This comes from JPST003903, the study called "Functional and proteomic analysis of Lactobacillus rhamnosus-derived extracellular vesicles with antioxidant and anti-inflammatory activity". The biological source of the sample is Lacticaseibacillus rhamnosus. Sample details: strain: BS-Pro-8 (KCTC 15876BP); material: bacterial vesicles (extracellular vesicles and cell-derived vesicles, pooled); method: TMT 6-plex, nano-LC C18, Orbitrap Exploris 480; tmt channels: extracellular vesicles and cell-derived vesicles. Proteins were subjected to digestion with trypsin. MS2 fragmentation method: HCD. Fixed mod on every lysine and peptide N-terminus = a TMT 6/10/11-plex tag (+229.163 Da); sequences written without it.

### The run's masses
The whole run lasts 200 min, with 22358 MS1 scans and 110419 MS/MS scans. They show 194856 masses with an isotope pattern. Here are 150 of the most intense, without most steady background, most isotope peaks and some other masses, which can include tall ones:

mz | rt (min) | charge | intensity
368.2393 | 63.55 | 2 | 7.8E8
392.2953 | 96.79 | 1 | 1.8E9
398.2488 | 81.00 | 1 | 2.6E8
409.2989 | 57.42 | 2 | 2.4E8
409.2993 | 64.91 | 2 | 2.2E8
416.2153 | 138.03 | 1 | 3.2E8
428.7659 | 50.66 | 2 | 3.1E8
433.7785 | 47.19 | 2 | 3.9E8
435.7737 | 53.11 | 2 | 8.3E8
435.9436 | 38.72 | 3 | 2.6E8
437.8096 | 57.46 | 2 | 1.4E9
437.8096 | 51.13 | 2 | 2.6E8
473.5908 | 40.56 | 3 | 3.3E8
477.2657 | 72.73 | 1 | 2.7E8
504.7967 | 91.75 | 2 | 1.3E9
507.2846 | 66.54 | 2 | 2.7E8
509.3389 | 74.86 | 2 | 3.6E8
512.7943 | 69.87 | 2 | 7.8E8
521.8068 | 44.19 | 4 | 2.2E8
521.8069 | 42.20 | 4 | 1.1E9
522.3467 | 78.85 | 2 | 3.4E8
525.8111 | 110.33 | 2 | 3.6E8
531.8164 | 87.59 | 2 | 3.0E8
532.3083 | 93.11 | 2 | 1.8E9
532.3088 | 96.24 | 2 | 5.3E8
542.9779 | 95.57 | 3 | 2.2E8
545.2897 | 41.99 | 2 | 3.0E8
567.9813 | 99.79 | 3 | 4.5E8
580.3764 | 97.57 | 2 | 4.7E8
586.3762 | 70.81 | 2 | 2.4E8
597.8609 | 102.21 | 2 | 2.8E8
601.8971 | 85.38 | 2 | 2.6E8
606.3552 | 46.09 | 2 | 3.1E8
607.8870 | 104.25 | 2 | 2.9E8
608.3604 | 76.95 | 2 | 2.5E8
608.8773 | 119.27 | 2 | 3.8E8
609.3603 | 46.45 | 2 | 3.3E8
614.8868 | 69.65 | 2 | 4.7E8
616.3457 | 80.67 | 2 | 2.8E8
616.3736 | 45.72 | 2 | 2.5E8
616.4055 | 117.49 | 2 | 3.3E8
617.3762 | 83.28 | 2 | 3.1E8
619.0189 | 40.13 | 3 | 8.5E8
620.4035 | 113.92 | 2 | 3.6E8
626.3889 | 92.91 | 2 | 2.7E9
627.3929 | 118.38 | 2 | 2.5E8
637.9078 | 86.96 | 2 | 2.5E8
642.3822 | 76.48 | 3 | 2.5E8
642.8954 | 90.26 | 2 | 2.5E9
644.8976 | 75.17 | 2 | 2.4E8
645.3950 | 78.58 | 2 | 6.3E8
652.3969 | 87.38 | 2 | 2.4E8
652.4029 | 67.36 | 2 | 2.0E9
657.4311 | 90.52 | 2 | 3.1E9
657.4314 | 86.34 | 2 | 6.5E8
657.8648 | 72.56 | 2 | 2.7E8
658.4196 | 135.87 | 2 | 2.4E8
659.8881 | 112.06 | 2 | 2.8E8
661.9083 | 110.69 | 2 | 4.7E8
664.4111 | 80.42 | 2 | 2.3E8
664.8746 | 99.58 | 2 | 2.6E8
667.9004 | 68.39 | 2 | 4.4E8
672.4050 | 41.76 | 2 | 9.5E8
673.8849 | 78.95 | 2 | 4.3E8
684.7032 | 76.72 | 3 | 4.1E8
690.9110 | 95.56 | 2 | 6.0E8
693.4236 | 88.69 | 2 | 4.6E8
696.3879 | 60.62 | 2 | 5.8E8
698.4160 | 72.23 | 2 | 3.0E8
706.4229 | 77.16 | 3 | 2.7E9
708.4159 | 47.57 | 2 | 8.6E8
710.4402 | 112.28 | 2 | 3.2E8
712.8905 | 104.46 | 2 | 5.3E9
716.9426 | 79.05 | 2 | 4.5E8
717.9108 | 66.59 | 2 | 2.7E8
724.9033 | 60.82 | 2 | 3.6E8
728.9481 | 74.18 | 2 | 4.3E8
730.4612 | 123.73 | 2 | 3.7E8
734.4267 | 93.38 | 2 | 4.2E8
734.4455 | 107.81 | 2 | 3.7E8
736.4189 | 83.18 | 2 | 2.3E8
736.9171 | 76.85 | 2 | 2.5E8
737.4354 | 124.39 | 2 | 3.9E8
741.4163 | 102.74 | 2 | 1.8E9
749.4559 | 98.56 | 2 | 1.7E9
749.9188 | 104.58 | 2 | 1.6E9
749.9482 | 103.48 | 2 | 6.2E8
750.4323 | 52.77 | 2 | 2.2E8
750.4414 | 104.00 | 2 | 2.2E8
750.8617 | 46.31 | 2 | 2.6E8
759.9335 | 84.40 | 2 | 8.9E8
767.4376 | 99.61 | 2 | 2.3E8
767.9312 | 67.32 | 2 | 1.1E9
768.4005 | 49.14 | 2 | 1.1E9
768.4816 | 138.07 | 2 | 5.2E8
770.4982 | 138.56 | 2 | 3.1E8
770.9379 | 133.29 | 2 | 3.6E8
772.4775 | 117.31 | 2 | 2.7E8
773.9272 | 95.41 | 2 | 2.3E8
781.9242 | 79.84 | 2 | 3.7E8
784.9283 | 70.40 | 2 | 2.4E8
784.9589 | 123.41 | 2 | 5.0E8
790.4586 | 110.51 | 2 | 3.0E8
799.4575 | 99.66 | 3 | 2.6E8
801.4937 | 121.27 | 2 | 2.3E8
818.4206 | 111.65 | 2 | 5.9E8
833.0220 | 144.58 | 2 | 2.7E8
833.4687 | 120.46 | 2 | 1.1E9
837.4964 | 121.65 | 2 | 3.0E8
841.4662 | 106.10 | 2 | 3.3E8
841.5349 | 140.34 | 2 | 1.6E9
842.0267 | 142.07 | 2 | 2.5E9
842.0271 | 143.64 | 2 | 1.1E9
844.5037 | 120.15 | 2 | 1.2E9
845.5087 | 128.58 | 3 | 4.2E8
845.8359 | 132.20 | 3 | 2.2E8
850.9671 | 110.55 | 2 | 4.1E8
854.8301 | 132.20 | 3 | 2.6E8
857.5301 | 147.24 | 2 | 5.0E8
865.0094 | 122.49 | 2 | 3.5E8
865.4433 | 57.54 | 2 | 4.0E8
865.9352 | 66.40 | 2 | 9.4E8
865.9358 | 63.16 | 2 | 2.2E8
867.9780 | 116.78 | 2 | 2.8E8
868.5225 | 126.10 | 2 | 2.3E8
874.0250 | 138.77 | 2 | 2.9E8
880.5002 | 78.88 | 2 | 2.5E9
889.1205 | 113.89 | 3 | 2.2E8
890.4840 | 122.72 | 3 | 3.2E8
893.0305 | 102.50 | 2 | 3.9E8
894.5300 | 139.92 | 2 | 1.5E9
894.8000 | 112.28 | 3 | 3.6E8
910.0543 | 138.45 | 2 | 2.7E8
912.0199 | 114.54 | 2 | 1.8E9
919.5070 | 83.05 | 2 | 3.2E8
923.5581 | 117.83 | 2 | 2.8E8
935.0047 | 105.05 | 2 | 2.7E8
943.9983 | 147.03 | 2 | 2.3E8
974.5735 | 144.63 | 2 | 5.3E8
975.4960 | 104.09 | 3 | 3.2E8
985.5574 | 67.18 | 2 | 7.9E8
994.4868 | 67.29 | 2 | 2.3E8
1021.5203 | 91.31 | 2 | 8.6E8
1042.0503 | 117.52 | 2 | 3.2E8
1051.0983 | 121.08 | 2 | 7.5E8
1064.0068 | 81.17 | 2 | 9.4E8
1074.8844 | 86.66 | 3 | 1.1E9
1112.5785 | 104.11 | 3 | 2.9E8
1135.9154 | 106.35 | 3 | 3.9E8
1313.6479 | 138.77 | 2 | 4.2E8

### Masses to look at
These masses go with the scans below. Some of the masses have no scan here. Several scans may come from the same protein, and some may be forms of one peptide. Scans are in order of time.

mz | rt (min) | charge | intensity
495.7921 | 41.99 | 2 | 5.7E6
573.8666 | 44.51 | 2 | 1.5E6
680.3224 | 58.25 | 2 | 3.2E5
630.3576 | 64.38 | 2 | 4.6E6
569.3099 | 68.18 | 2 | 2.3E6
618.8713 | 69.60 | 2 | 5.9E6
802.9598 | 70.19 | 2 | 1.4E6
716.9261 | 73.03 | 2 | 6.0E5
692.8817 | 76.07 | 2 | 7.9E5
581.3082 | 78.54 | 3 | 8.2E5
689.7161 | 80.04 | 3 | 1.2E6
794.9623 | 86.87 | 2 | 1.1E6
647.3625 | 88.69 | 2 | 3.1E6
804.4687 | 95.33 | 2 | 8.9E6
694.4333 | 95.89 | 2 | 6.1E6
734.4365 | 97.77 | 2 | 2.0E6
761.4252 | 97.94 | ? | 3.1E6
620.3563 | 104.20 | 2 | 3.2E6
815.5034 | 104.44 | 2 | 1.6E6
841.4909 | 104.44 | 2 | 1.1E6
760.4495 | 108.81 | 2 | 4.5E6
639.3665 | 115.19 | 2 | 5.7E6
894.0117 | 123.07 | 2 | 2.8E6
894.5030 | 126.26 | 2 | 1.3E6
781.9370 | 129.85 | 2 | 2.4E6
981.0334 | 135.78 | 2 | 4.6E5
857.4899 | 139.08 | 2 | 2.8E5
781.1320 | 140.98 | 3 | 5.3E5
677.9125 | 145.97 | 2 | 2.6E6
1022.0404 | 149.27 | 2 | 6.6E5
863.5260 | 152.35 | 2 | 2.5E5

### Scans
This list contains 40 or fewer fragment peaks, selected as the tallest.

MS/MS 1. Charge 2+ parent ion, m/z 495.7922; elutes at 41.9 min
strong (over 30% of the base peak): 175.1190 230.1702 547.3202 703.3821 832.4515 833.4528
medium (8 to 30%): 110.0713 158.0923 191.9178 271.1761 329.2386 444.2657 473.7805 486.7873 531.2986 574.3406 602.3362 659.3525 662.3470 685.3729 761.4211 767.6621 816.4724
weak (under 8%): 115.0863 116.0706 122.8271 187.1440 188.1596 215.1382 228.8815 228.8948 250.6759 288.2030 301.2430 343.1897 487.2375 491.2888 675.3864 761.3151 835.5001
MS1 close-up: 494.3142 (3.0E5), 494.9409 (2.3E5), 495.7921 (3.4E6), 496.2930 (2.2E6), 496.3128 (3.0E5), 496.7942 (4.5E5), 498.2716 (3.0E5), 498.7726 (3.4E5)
Best candidate: VDSATIR
Match probability: 0.99
Alternatives: n/a
Assigned peaks: y1 +R 175.1190 | y2 +I 288.2030 | y5 +SAT 547.3202 | y6 +D 662.3470 | b1 +V 329.2386 | b2 +D 444.2657 | b3 +S 531.2986 | b4 +A 602.3362 | b5 +T 703.3821 | b6 +I 816.4724 | y1-NH3 158.0923 | y2-NH3 271.1761 | b5-H2O 685.3729 | a1 301.2430 | a4 574.3406 | a5 675.3864 | precursor-H2O++ 486.7873 | int(TI-CO) 187.1440 | int(TI) 215.1382 | whole tag 230.1702

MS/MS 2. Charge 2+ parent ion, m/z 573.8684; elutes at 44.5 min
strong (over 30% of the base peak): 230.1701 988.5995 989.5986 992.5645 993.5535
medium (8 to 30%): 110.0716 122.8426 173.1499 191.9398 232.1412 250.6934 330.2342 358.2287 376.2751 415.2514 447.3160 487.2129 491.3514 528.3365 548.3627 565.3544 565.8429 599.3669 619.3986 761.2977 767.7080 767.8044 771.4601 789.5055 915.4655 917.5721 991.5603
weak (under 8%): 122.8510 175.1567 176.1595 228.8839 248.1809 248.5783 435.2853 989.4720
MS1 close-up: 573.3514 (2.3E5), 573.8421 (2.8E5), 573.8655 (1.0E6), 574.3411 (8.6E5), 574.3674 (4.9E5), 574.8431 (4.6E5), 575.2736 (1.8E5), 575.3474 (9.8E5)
Best candidate: QGLATAK
Match probability: 0.99
Alternatives: n/a
Assigned peaks: y1 +K 376.2751 | y2 +A 447.3160 | y3 +T 548.3627 | y4 +A 619.3986 | y6 +GL 789.5055 | b1 +Q 358.2287 | b2 +G 415.2514 | b3 +L 528.3365 | b4 +A 599.3669 | b6 +TA 771.4601 | a1 330.2342 | precursor-NH3++ 565.3544 | whole tag 230.1701

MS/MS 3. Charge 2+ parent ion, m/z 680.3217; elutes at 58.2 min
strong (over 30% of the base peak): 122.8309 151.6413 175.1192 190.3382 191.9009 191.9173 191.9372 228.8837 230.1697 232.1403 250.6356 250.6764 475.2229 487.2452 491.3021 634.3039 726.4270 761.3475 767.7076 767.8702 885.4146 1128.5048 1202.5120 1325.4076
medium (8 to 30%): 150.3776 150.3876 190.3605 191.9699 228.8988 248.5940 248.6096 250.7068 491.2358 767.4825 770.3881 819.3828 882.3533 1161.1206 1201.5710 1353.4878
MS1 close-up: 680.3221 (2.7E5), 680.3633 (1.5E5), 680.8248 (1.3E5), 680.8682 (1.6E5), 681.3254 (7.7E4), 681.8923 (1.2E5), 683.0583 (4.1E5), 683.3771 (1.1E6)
Best candidate: FTYEDQDGR
Match probability: 0.80
Alternatives: n/a
Assigned peaks: y1 +R 175.1192 | y2 +G 232.1403 | y4 +QD 475.2229 | y7 +YED 882.3533 | b4 770.3881 | b5 +D 885.4146 | b7 +QD 1128.5048 | whole tag 230.1697

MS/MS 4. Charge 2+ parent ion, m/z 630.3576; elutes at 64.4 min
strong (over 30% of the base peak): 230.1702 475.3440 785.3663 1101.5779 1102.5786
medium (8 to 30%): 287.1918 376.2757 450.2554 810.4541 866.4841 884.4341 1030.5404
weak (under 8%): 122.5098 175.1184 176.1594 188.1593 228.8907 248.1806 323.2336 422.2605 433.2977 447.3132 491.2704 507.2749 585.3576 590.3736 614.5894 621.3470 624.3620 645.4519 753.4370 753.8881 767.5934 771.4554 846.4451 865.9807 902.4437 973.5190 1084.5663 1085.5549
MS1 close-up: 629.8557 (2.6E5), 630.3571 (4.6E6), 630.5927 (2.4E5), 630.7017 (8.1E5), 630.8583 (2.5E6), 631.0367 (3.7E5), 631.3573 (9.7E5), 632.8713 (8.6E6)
Best candidate: GYGYDVK
Match probability: 0.99
Alternatives: n/a
Assigned peaks: y1 +K 376.2757 | y2 +V 475.3440 | y3 +D 590.3736 | y4 +Y 753.4370 | y5 +G 810.4541 | y6 +Y 973.5190 | b1 +G 287.1918 | b2 +Y 450.2554 | b3 +G 507.2749 | b5 +YD 785.3663 | b6 +V 884.4341 | a2 422.2605 | precursor-H2O++ 621.3470 | whole tag 230.1702

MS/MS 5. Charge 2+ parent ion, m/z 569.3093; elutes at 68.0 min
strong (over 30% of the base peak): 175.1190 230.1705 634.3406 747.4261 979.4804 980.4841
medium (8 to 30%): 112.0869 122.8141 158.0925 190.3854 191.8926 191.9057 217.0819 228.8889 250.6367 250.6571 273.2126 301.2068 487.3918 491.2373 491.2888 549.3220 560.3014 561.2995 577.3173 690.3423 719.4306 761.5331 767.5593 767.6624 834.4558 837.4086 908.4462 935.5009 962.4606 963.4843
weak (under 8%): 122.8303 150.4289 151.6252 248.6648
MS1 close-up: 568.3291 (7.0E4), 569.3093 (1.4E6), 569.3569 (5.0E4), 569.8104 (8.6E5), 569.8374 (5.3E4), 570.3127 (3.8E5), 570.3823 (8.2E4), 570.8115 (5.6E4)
Best candidate: AFEGLSER
Match probability: 0.99
Alternatives: n/a
Assigned peaks: y1 +R 175.1190 | y5 561.2995 | y6 +E 690.3423 | y7 +F 837.4086 | b1 +A 301.2068 | b3 +FE 577.3173 | b4 +G 634.3406 | b5 +L 747.4261 | b6 +S 834.4558 | y1-NH3 158.0925 | a1 273.2126 | a3 549.3220 | a5 719.4306 | precursor-H2O++ 560.3014 | immonium R-NH3 112.0869 | whole tag 230.1705

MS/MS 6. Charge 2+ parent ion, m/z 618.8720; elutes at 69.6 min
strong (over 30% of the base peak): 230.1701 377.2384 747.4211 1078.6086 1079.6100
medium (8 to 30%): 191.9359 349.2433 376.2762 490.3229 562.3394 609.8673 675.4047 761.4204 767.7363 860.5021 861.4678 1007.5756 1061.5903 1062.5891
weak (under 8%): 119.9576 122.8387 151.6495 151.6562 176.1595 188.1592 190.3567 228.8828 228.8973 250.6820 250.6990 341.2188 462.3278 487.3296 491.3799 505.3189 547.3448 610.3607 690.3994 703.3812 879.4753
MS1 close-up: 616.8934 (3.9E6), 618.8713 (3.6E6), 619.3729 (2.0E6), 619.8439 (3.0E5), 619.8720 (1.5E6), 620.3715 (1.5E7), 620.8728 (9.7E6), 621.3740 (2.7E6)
Best candidate: FIGQGEK
Match probability: 0.99
Alternatives: n/a
Assigned peaks: y1 +K 376.2762 | y2 +E 505.3189 | y3 +G 562.3394 | y4 +Q 690.3994 | y5 +G 747.4211 | y6 +I 860.5021 | b1 +F 377.2384 | b2 +I 490.3229 | b3 +G 547.3448 | b4 +Q 675.4047 | b6 +GE 861.4678 | a1 349.2433 | a2 462.3278 | precursor-H2O++ 609.8673 | precursor-NH3++ 610.3607 | whole tag 230.1701

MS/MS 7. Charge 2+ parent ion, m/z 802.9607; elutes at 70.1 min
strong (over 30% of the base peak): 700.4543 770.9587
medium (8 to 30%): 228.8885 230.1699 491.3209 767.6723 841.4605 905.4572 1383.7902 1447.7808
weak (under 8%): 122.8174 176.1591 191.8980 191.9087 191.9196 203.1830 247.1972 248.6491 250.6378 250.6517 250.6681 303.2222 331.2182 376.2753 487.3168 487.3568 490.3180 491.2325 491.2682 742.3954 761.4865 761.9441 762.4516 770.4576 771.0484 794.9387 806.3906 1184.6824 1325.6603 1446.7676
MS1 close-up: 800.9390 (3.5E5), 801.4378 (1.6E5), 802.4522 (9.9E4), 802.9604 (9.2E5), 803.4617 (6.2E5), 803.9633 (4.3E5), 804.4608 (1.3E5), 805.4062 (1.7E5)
Best candidate: TM(ox)GEAAVPLNK
Match probability: 0.99
Alternatives: n/a
Assigned peaks: y1 +K 376.2753 | y2 +N 490.3180 | y4 +PL 700.4543 | b1 +T 331.2182 | b6 806.3906 | b7 +V 905.4572 | b6-CH4SO 742.3954 | b7-CH4SO 841.4605 | a1 303.2222 | precursor-CH4SO++ 770.9587 | whole tag 230.1699

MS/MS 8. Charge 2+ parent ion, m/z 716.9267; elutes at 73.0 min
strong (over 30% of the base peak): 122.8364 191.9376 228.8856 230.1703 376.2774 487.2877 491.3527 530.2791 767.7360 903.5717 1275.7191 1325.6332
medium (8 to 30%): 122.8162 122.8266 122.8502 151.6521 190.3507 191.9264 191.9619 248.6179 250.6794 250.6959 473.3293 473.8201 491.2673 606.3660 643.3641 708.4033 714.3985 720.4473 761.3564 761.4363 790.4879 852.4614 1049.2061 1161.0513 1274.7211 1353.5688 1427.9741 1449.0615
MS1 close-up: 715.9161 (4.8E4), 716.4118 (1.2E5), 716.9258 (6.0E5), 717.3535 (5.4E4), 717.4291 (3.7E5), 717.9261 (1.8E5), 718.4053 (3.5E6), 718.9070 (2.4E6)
Best candidate: GQDIALTEK
Match probability: 0.99
Alternatives: n/a
Assigned peaks: y1 +K 376.2774 | y3 +TE 606.3660 | y5 +AL 790.4879 | y6 +I 903.5717 | b3 +GQD 530.2791 | b4 +I 643.3641 | b5 +A 714.3985 | whole tag 230.1703

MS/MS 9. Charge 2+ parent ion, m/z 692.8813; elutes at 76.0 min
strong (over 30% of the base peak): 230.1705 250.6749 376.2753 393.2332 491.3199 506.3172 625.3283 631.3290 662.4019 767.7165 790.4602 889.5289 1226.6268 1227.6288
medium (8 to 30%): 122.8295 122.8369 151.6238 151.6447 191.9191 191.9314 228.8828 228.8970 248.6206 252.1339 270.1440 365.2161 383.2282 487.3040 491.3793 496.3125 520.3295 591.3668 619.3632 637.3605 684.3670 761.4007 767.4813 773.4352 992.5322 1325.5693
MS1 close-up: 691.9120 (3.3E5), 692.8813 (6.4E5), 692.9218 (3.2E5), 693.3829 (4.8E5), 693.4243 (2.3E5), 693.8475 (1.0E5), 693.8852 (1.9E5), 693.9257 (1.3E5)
Best candidate: YLMENEK
Match probability: 0.99
Alternatives: n/a
Assigned peaks: y1 +K 376.2753 | y3 +NE 619.3632 | y6 +LME 992.5322 | b1 +Y 393.2332 | b2 +L 506.3172 | b3 +M 637.3605 | y2-H2O 487.3040 | precursor-NH3++ 684.3670 | whole tag 230.1705

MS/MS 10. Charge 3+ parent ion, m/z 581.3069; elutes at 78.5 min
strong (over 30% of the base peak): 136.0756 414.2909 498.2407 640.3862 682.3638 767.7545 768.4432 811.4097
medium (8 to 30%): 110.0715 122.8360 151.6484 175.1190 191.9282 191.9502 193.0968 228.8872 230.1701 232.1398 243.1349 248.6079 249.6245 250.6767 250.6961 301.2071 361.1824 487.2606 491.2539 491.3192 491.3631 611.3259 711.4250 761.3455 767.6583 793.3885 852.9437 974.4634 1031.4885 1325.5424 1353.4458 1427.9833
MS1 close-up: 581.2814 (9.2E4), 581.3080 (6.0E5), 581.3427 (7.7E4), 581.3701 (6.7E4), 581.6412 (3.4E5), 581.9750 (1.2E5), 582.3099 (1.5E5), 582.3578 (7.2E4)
Best candidate: ALPEAGYEALHEGR
Match probability: 0.99
Alternatives: n/a
Assigned peaks: y1 +R 175.1190 | y2 +G 232.1398 | y3 +E 361.1824 | y4 +H 498.2407 | y4++ 249.6245 | y5 +L 611.3259 | y6 +A 682.3638 | y7 +E 811.4097 | y8 +Y 974.4634 | y9 +G 1031.4885 | b1 +A 301.2071 | b2 +L 414.2909 | b4 +PE 640.3862 | b5 +A 711.4250 | b6 +G 768.4432 | y7-H2O 793.3885 | immonium H 110.0715 | immonium Y 136.0756 | whole tag 230.1701

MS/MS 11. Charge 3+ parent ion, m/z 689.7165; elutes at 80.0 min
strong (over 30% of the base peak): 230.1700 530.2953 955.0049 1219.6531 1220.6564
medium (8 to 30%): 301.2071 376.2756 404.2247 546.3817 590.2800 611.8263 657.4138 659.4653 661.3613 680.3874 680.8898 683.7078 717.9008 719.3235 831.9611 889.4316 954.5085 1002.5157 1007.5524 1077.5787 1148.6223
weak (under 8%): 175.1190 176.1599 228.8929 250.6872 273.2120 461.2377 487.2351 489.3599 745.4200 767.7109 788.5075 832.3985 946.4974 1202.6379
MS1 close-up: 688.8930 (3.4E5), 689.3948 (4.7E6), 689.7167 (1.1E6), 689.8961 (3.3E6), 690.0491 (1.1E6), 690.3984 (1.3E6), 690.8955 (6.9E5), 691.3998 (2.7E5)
Best candidate: ENKNDYVLIDTAGR isolated at M+1
Match probability: 0.85
Alternatives: n/a
Assigned peaks: y1 +R 175.1190 | y4 +TAG 404.2247 | y7 +LID 745.4200 | y9 +YV 1007.5524 | b5++ 530.2953 | b6++ +Y 611.8263 | b7++ +V 661.3613 | b8++ +L 717.9008 | b10++ +ID 831.9611 | precursor-NH3+++ 683.7078 | whole tag 230.1700

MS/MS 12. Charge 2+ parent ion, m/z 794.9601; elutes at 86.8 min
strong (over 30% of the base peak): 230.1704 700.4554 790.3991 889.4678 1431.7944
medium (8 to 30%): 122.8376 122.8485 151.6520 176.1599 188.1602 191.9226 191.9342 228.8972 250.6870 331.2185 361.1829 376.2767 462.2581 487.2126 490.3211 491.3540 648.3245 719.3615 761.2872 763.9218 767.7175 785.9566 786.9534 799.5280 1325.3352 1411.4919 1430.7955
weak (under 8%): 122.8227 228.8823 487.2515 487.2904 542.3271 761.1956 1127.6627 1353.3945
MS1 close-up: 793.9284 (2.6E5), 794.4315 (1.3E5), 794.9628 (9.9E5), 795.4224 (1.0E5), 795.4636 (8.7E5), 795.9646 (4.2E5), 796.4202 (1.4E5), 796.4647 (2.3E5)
Compared with scan 7, this peptide measures about 16.00 Da lighter. Recurring here: that scan's b1, y1, y2 and y4. Moved by the same mass: that scan's b6 to 790.3991, b7 to 889.4678.
Best candidate: TMGEAAVPLNK
Match probability: 0.99
Alternatives: n/a
Assigned peaks: y1 +K 376.2767 | y2 +N 490.3211 | y4 +PL 700.4554 | y5 +V 799.5280 | y9 1127.6627 | b1 +T 331.2185 | b2 +M 462.2581 | b4 +GE 648.3245 | b5 +A 719.3615 | b6 +A 790.3991 | b7 +V 889.4678 | precursor-H2O++ 785.9566 | whole tag 230.1704

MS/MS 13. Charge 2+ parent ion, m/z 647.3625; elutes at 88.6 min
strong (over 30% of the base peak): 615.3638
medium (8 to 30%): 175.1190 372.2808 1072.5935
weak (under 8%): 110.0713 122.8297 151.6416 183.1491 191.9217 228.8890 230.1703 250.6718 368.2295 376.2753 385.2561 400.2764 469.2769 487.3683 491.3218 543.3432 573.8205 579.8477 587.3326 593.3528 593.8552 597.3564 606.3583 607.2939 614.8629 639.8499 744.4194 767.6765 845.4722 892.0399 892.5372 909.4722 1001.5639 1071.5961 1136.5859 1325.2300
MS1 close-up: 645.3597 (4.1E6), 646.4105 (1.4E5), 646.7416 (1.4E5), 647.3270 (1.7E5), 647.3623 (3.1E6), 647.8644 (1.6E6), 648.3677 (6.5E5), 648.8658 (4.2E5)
Best candidate: GIM(ox)NFTPIR
Match probability: 0.90
Alternatives: n/a
Assigned peaks: y1 +R 175.1190 | y3 +PI 385.2561 | b2 +GI 400.2764 | b6 909.4722 | y3-NH3 368.2295 | y4-NH3 469.2769 | y5-H2O 615.3638 | b4-CH4SO 597.3564 | b5-CH4SO 744.4194 | b6-CH4SO 845.4722 | a2 372.2808 | whole tag 230.1703

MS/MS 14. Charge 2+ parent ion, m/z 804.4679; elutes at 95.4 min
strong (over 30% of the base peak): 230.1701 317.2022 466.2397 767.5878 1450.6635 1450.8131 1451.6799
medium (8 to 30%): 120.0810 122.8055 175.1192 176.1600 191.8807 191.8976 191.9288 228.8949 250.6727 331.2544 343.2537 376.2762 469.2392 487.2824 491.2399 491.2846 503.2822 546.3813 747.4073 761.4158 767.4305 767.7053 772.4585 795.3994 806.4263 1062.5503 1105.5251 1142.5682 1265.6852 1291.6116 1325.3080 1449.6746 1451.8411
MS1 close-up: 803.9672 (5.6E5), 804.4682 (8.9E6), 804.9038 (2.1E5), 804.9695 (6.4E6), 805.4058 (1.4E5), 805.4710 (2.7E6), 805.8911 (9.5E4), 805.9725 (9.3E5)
Best candidate: ISSTELSDAVK
Match probability: 0.90
Alternatives: n/a
Assigned peaks: y1 +K 376.2762 | y3 +AV 546.3813 | y10 1265.6852 | b1 +I 343.2537 | b5 747.4073 | b8 +LSD 1062.5503 | whole tag 230.1701

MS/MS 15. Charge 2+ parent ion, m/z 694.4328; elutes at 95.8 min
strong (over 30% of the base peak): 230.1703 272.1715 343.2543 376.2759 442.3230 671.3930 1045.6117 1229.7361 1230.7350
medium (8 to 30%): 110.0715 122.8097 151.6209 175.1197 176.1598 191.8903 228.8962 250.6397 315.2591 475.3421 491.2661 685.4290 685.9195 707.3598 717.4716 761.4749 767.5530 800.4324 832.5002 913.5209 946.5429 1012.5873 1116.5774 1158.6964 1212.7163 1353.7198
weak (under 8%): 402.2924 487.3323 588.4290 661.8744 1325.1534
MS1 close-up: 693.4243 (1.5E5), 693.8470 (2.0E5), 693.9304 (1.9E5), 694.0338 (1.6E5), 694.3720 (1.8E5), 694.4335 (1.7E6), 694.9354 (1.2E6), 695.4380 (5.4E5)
Best candidate: IVNDELVK
Match probability: 0.99
Alternatives: n/a
Assigned peaks: y1 +K 376.2759 | y2 +V 475.3421 | y3 +L 588.4290 | y4 +E 717.4716 | y5 +D 832.5002 | y6 +N 946.5429 | y7 +V 1045.6117 | b1 +I 343.2543 | b2 +V 442.3230 | b4 +ND 671.3930 | b5 +E 800.4324 | b6 +L 913.5209 | b7 +V 1012.5873 | a1 315.2591 | precursor-H2O++ 685.4290 | precursor-NH3++ 685.9195 | whole tag 230.1703

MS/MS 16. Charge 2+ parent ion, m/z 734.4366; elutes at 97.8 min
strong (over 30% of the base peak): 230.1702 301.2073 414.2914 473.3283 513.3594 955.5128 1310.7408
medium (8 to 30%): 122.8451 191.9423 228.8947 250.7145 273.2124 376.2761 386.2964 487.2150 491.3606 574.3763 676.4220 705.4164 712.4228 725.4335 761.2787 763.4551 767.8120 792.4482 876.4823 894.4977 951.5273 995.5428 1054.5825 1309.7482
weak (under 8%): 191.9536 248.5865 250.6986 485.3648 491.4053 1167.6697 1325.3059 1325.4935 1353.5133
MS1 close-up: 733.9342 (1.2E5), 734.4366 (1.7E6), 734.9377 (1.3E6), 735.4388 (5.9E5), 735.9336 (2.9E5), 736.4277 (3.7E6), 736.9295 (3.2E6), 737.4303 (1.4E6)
Best candidate: AIVYSMTPK
Match probability: 0.99
Alternatives: n/a
Assigned peaks: y1 +K 376.2761 | y2 +P 473.3283 | y3 +T 574.3763 | y4 +M 705.4164 | y5 +S 792.4482 | y6 +Y 955.5128 | y7 +V 1054.5825 | y8 +I 1167.6697 | b1 +A 301.2073 | b2 +I 414.2914 | b3 +V 513.3594 | b4 +Y 676.4220 | b5 +S 763.4551 | b6 +M 894.4977 | b7 +T 995.5428 | b6-H2O 876.4823 | a1 273.2124 | a2 386.2964 | a3 485.3648 | precursor-H2O++ 725.4335 | whole tag 230.1702

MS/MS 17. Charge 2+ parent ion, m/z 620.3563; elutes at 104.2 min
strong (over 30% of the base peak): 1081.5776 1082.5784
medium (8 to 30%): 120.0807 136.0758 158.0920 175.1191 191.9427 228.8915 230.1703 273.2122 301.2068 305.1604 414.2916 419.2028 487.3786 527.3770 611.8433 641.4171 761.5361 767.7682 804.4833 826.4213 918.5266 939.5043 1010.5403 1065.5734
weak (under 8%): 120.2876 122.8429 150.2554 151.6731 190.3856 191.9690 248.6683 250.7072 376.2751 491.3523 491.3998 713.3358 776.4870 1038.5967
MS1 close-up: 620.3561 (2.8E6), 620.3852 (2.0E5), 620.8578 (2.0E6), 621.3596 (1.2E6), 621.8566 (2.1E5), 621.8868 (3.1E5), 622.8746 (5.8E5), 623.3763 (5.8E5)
Best candidate: ALLNYNFR
Match probability: 0.99
Alternatives: n/a
Assigned peaks: y1 +R 175.1191 | y5 713.3358 | y6 +L 826.4213 | y7 +L 939.5043 | b1 +A 301.2068 | b2 +L 414.2916 | b3 +L 527.3770 | b4 +N 641.4171 | b5 +Y 804.4833 | b6 +N 918.5266 | y1-NH3 158.0920 | y2-NH3 305.1604 | y3-NH3 419.2028 | a1 273.2122 | a5 776.4870 | precursor-NH3++ 611.8433 | immonium F 120.0807 | immonium Y 136.0758 | whole tag 230.1703

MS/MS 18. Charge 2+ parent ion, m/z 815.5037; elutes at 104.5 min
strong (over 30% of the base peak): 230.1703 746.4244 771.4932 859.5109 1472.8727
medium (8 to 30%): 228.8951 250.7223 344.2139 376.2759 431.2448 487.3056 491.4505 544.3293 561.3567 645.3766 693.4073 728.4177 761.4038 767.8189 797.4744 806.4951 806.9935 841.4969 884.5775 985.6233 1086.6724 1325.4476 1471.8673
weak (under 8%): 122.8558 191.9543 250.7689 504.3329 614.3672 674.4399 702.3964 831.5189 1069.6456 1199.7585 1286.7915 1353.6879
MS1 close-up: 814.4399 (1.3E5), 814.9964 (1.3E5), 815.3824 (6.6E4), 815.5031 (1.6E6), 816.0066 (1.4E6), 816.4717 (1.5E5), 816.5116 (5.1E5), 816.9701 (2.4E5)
Best candidate: NSLTTLPIGGAK
Match probability: 0.99
Alternatives: n/a
Assigned peaks: y1 +K 376.2759 | y3 +GA 504.3329 | y4 +G 561.3567 | y5 +I 674.4399 | y6 +P 771.4932 | y7 +L 884.5775 | y8 +T 985.6233 | y9 +T 1086.6724 | y10 +L 1199.7585 | y11 +S 1286.7915 | b1 +N 344.2139 | b2 +S 431.2448 | b3 +L 544.3293 | b4 +T 645.3766 | b5 +T 746.4244 | b6 +L 859.5109 | b8 +PI 1069.6456 | y3-NH3 487.3056 | b5-H2O 728.4177 | b6-H2O 841.4969 | a6 831.5189 | precursor-H2O++ 806.4951 | precursor-NH3++ 806.9935 | whole tag 230.1703

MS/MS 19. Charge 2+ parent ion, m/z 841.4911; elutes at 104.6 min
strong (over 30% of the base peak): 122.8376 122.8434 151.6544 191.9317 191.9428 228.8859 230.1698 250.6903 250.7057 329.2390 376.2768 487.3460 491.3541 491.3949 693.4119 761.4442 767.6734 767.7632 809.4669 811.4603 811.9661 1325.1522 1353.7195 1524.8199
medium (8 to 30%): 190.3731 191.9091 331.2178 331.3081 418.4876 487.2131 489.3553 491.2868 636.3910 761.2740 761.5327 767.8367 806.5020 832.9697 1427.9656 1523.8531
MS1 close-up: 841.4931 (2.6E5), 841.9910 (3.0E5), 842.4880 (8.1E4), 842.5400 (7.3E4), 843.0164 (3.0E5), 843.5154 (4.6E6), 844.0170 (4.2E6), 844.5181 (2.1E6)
Best candidate: VQFNSAIGPYK
Match probability: 0.99
Alternatives: n/a
Assigned peaks: y1 +K 376.2768 | y3 +PY 636.3910 | y4 +G 693.4119 | y5 +I 806.5020 | y10 1353.7195 | b1 +V 329.2390 | precursor-NH3++ 832.9697 | whole tag 230.1698

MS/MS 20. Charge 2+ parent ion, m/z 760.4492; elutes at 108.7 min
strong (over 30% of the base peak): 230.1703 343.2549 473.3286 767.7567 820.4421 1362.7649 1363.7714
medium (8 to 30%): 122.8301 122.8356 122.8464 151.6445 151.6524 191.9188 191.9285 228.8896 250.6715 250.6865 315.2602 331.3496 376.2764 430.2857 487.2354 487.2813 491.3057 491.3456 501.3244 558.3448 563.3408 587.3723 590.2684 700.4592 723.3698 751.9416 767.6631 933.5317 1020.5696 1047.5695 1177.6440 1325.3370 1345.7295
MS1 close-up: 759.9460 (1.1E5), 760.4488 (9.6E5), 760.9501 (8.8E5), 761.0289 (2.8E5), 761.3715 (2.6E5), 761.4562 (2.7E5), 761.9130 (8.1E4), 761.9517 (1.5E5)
Best candidate: ISAGFDINPK
Match probability: 0.99
Alternatives: n/a
Assigned peaks: y1 +K 376.2764 | y2 +P 473.3286 | y3 +N 587.3723 | y4 +I 700.4592 | y9 1177.6440 | b1 +I 343.2549 | b2 +S 430.2857 | b3 +A 501.3244 | b4 +G 558.3448 | b6 +FD 820.4421 | b7 +I 933.5317 | b8 +N 1047.5695 | a1 315.2602 | precursor-NH3++ 751.9416 | whole tag 230.1703

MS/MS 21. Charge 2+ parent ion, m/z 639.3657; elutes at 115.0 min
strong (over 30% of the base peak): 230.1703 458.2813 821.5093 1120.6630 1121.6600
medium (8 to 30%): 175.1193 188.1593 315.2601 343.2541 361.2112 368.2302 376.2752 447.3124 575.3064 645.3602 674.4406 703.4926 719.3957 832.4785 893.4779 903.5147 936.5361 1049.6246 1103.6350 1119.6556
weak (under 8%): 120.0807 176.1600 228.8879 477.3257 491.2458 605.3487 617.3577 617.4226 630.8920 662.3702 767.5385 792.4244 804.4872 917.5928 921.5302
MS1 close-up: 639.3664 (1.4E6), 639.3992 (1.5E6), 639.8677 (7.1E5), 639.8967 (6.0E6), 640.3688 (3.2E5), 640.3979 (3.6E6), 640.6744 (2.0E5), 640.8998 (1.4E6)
Best candidate: GIMNFTPIR
Match probability: 0.90
Alternatives: n/a
Assigned peaks: y1 +R 175.1193 | b4 645.3602 | b5 +F 792.4244 | b6 +T 893.4779 | y3-NH3 368.2302 | immonium F 120.0807 | whole tag 230.1703
Probably co-isolated: LDFGGIAK [z=2] - y1 376.2752 | y2 447.3124 | b2 458.2813 | b3 605.3487 | y4 617.4226 | b4 662.3702 | y5 674.4406 | b5 719.3957 | y6 821.5093 | b6 832.4785 | b7 903.5147 | y7 936.5361

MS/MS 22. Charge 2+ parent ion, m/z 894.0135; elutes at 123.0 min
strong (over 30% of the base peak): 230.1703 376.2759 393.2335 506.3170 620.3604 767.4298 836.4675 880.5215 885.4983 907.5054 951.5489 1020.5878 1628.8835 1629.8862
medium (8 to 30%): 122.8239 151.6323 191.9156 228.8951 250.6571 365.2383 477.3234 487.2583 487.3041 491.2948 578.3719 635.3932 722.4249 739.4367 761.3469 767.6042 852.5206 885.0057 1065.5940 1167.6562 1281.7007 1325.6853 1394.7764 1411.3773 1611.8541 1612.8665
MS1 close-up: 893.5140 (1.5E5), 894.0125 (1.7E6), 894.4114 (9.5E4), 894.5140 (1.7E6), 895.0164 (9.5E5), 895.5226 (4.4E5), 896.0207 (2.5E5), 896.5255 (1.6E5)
Best candidate: YLNFLANSGTTK
Match probability: 0.99
Alternatives: n/a
Assigned peaks: y1 +K 376.2759 | y2 +T 477.3234 | y3 +T 578.3719 | y4 +G 635.3932 | y5 +S 722.4249 | y6 +N 836.4675 | y7 +A 907.5054 | y8 +L 1020.5878 | y9 +F 1167.6562 | y10 +N 1281.7007 | y11 +L 1394.7764 | b1 +Y 393.2335 | b2 +L 506.3170 | b3 +N 620.3604 | b4 +F 767.4298 | b5 +L 880.5215 | b6 +A 951.5489 | b7 +N 1065.5940 | a1 365.2383 | a4 739.4367 | a5 852.5206 | precursor-H2O++ 885.0057 | precursor-NH3++ 885.4983 | whole tag 230.1703

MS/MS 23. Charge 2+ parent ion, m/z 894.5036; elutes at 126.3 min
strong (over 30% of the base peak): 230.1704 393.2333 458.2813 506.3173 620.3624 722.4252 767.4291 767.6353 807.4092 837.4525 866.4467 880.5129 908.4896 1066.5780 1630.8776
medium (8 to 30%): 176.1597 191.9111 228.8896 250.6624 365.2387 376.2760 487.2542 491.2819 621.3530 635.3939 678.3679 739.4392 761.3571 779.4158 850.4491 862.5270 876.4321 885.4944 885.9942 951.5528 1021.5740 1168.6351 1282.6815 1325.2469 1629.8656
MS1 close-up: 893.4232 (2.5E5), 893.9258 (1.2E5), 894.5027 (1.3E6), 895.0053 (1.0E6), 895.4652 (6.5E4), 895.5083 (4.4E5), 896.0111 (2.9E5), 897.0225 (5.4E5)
Against scan 22, this peptide measures about 0.98 Da heavier. Shared peaks include that scan's b2, b3, b4, b5, b6, y1, y4 and y5. Moved by the same mass: scan 22's b7 to 1066.5780, y6 to 837.4525, y7 to 908.4896, y8 to 1021.5740, y9 to 1168.6351.
Best candidate: YLNFLAN(deam)SGTTK
Match probability: 0.99
Alternatives: n/a
Assigned peaks: y1 +K 376.2760 | y4 +GTT 635.3939 | y5 +S 722.4252 | y6 +N(deam) 837.4525 | y7 +A 908.4896 | y8 +L 1021.5740 | y9 +F 1168.6351 | y10 +N 1282.6815 | b1 +Y 393.2333 | b2 +L 506.3173 | b3 +N 620.3624 | b4 +F 767.4291 | b5 +L 880.5129 | b6 +A 951.5528 | b7 +N(deam) 1066.5780 | a1 365.2387 | a4 739.4392 | precursor-H2O++ 885.4944 | precursor-NH3++ 885.9942 | whole tag 230.1704

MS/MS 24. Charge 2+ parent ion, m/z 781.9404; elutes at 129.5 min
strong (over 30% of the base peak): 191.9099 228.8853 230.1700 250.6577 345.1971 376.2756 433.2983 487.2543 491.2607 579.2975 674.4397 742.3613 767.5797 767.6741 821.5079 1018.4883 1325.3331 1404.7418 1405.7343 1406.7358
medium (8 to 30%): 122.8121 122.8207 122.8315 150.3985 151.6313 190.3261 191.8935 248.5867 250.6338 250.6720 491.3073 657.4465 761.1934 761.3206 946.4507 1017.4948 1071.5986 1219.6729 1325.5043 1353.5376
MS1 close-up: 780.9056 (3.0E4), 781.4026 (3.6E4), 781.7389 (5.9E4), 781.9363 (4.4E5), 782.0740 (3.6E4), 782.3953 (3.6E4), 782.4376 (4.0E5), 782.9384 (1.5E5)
Best candidate: DFSYFGALGK
Match probability: 0.99
Alternatives: n/a
Assigned peaks: y1 +K 376.2756 | y2 +G 433.2983 | y5 +GAL 674.4397 | y6 +F 821.5079 | y8 +SY 1071.5986 | b1 +D 345.1971 | b3 +FS 579.2975 | b4 +Y 742.3613 | b6 +FG 946.4507 | b7 +A 1017.4948 | whole tag 230.1700

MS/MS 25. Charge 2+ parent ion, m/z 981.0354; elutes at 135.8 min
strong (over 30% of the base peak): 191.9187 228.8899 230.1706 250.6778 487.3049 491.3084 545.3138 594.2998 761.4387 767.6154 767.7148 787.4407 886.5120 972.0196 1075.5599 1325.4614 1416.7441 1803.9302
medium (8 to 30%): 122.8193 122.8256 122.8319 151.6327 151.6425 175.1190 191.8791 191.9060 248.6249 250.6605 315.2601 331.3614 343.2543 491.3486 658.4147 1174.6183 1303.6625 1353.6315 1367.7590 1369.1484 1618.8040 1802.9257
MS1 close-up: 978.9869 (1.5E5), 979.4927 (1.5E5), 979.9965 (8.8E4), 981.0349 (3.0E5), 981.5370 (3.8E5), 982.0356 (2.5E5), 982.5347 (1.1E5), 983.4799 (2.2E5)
Best candidate: ISDLEVPLVGDYQQR
Match probability: 0.99
Alternatives: n/a
Assigned peaks: y1 +R 175.1190 | y4 +YQQ 594.2998 | y9 1075.5599 | y10 +V 1174.6183 | y11 +E 1303.6625 | y12 +L 1416.7441 | y14 +SD 1618.8040 | b1 +I 343.2543 | b3 +SD 545.3138 | b5 +LE 787.4407 | b6 +V 886.5120 | b11 1367.7590 | a1 315.2601 | precursor-H2O++ 972.0196 | whole tag 230.1706

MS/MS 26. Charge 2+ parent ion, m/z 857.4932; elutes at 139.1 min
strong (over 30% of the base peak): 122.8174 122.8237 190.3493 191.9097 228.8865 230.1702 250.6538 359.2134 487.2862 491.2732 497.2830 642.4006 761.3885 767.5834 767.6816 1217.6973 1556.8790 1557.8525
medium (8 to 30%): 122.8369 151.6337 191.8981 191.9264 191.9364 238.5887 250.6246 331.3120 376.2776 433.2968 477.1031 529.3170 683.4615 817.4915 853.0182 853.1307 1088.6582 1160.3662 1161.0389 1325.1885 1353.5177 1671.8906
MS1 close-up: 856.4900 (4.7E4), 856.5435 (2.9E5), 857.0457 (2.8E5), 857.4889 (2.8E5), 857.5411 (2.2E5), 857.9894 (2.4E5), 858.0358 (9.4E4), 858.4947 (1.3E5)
Best candidate: ELGLLGYIEPPQR
Match probability: 0.65
Alternatives: n/a
Assigned peaks: y4 497.2830 | b1 +E 359.2134 | b3 +LG 529.3170 | b4 +L 642.4006 | b8 1088.6582 | b9 +E 1217.6973 | whole tag 230.1702

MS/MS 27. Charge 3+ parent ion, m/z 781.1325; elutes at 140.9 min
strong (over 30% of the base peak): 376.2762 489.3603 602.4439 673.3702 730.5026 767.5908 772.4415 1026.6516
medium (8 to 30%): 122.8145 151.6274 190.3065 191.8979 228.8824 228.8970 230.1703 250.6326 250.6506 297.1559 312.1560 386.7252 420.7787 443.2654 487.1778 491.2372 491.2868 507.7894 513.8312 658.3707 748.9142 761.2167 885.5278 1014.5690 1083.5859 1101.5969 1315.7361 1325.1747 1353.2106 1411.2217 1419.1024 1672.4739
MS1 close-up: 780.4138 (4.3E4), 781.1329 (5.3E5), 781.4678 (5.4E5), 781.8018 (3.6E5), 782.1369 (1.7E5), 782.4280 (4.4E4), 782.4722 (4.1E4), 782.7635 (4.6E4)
Best candidate: AVGSEVLESLTPAQQIIK
Match probability: 0.99
Alternatives: n/a
Assigned peaks: y1 +K 376.2762 | y2 +I 489.3603 | y3 +I 602.4439 | y4 +Q 730.5026 | y7 +PAQ 1026.6516 | y7++ 513.8312 | b5 673.3702 | b6 +V 772.4415 | b7 +L 885.5278 | b8 +E 1014.5690 | b9 +S 1101.5969 | b11 +LT 1315.7361 | b9-H2O 1083.5859 | int(PAQ) 297.1559 | whole tag 230.1703

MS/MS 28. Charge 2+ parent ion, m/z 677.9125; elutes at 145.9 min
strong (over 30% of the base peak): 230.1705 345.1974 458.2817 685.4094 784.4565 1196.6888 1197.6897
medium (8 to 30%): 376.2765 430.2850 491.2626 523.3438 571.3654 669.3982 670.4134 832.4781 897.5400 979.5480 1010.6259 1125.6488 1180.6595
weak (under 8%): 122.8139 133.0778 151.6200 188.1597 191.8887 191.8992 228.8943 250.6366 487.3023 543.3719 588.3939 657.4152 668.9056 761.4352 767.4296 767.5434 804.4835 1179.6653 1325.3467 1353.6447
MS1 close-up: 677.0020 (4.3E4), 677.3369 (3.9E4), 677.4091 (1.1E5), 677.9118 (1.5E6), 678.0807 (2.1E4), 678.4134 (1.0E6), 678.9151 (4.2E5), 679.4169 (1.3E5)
Best candidate: DLLNFFK
Match probability: 0.99
Alternatives: n/a
Assigned peaks: y1 +K 376.2765 | y2 +F 523.3438 | y3 +F 670.4134 | y4 +N 784.4565 | y5 +L 897.5400 | y6 +L 1010.6259 | b1 +D 345.1974 | b2 +L 458.2817 | b3 +L 571.3654 | b4 +N 685.4094 | b5 +F 832.4781 | b6 +F 979.5480 | y4-NH3 767.4296 | a2 430.2850 | a3 543.3719 | a4 657.4152 | a5 804.4835 | precursor-H2O++ 668.9056 | precursor-NH3++ 669.3982 | whole tag 230.1705

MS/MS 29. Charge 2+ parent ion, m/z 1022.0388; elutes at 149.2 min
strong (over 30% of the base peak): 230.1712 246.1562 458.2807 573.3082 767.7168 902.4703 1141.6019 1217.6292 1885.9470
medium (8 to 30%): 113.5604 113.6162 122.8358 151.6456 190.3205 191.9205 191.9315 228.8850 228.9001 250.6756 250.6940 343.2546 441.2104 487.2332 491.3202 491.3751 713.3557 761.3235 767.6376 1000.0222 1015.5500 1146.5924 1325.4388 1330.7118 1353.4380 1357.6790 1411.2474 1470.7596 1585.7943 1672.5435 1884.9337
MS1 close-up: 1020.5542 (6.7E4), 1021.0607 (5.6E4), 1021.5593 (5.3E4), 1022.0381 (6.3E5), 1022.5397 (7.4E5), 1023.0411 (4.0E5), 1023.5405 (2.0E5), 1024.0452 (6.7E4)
Best candidate: LDDITDLMALGPTPDAR
Match probability: 0.99
Alternatives: n/a
Assigned peaks: y2 +AR 246.1562 | y7 713.3557 | y11 1141.6019 | y13 +TD 1357.6790 | y14 +I 1470.7596 | y15 +D 1585.7943 | b1 +L 343.2546 | b2 +D 458.2807 | b3 +D 573.3082 | b6 +ITD 902.4703 | b7 +L 1015.5500 | b8 +M 1146.5924 | b9 +A 1217.6292 | b10 +L 1330.7118 | y4-NH3 441.2104 | whole tag 230.1712

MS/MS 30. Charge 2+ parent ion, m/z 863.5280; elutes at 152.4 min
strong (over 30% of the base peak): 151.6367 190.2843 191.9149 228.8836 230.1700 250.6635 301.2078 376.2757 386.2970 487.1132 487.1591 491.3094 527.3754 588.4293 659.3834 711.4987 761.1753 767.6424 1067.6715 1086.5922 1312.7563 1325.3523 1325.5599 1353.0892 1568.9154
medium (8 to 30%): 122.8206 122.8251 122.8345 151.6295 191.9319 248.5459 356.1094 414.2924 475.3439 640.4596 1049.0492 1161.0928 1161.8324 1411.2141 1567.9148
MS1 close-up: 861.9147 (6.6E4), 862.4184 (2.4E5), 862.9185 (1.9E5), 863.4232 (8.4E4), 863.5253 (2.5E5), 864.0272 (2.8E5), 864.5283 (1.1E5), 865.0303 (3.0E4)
Best candidate: AILLALQDIGGVASR
Match probability: 0.90
Alternatives: n/a
Assigned peaks: y7 659.3834 | y11 1086.5922 | y13 +LL 1312.7563 | b1 +A 301.2078 | b2 +I 414.2924 | b3 +L 527.3754 | b4 +L 640.4596 | b5 +A 711.4987 | b8 +LQD 1067.6715 | a2 386.2970 | whole tag 230.1700

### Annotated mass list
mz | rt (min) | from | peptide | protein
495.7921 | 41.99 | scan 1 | VDSATIR | rex
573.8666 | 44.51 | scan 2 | QGLATAK | ffh
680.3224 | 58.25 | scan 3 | FTYEDQDGR (uncertain) | tetrahydrofolate synthase (A0AAP8J1J8), if the peptide is right
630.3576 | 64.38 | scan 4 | GYGYDVK | rex
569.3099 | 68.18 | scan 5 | AFEGLSER | ffh
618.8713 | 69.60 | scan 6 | FIGQGEK | ffh
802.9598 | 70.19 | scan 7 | TM(ox)GEAAVPLNK | ffh
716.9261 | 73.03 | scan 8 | GQDIALTEK | Mrr restriction system protein (A0A508YZ38)
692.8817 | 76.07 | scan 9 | YLMENEK | ffh
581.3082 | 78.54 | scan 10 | ALPEAGYEALHEGR | tetrahydrofolate synthase (A0AAP8J1J8)
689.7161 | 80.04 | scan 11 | ENKNDYVLIDTAGR isolated at M+1 | ffh
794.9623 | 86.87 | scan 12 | TMGEAAVPLNK | ffh
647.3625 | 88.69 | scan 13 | GIM(ox)NFTPIR | rex
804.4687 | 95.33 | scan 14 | ISSTELSDAVK | rex
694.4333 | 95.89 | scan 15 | IVNDELVK | ffh
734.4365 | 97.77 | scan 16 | AIVYSMTPK | ffh
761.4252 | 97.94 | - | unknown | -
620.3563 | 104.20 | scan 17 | ALLNYNFR | rex
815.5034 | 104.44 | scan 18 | NSLTTLPIGGAK | Glutamate dehydrogenase (A0AAP8J0I6)
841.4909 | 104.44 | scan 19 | VQFNSAIGPYK | Glutamate dehydrogenase (A0AAP8J0I6)
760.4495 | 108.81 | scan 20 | ISAGFDINPK | rex
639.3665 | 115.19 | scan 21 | GIMNFTPIR | rex
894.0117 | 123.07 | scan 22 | YLNFLANSGTTK | rex
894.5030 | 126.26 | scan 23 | YLNFLAN(deam)SGTTK | rex
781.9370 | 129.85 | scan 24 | DFSYFGALGK | rex
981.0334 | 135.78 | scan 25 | ISDLEVPLVGDYQQR | tetrahydrofolate synthase (A0AAP8J1J8)
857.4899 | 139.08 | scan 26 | ELGLLGYIEPPQR (uncertain) | Mrr restriction system protein (A0A508YZ38), if the peptide is right
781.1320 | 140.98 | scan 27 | AVGSEVLESLTPAQQIIK | ffh
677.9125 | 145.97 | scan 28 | DLLNFFK | rex
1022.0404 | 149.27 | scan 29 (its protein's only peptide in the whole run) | LDDITDLMALGPTPDAR | SAM-dependent methyltransferase (A0AAX0K232) (rests on one peptide)
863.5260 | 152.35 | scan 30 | AILLALQDIGGVASR | Mrr restriction system protein (A0A508YZ38)

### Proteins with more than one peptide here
- Scans 1, 4, 13, 14, 17, 20, 21, 22, 23, 24 and 28: 9 peptides of Redox-sensing transcriptional repressor Rex (rex, A0A0J6UAS5). These scans cover residues 20-49, 51-60, 62-75, 97-104, 111-120 and 172-180 of its 217 residues.
- Scans 2, 5, 6, 7, 9, 11, 12, 15, 16 and 27: 9 peptides of Signal recognition particle protein (ffh, A0AAP7FY27). These scans cover residues 2-9, 60-96, 124-130, 175-195, 273-279 and 378-386 of its 478 residues.
- Scans 8 and 30: 2 peptides of Mrr restriction system protein (BWR10_09350, A0A508YZ38). These scans cover residues 11-25 and 83-91 of its 300 residues. Scan 26 may belong here too.
- Scans 10 and 25: 2 peptides of tetrahydrofolate synthase (CYJ91_03000, A0AAP8J1J8). These scans cover residues 249-263 and 373-386 of its 428 residues. Scan 3 may belong here too.
- Scans 18 and 19: 2 peptides of Glutamate dehydrogenase (CYJ91_09290, A0AAP8J0I6). These scans cover residues 83-93 and 118-129 of its 447 residues.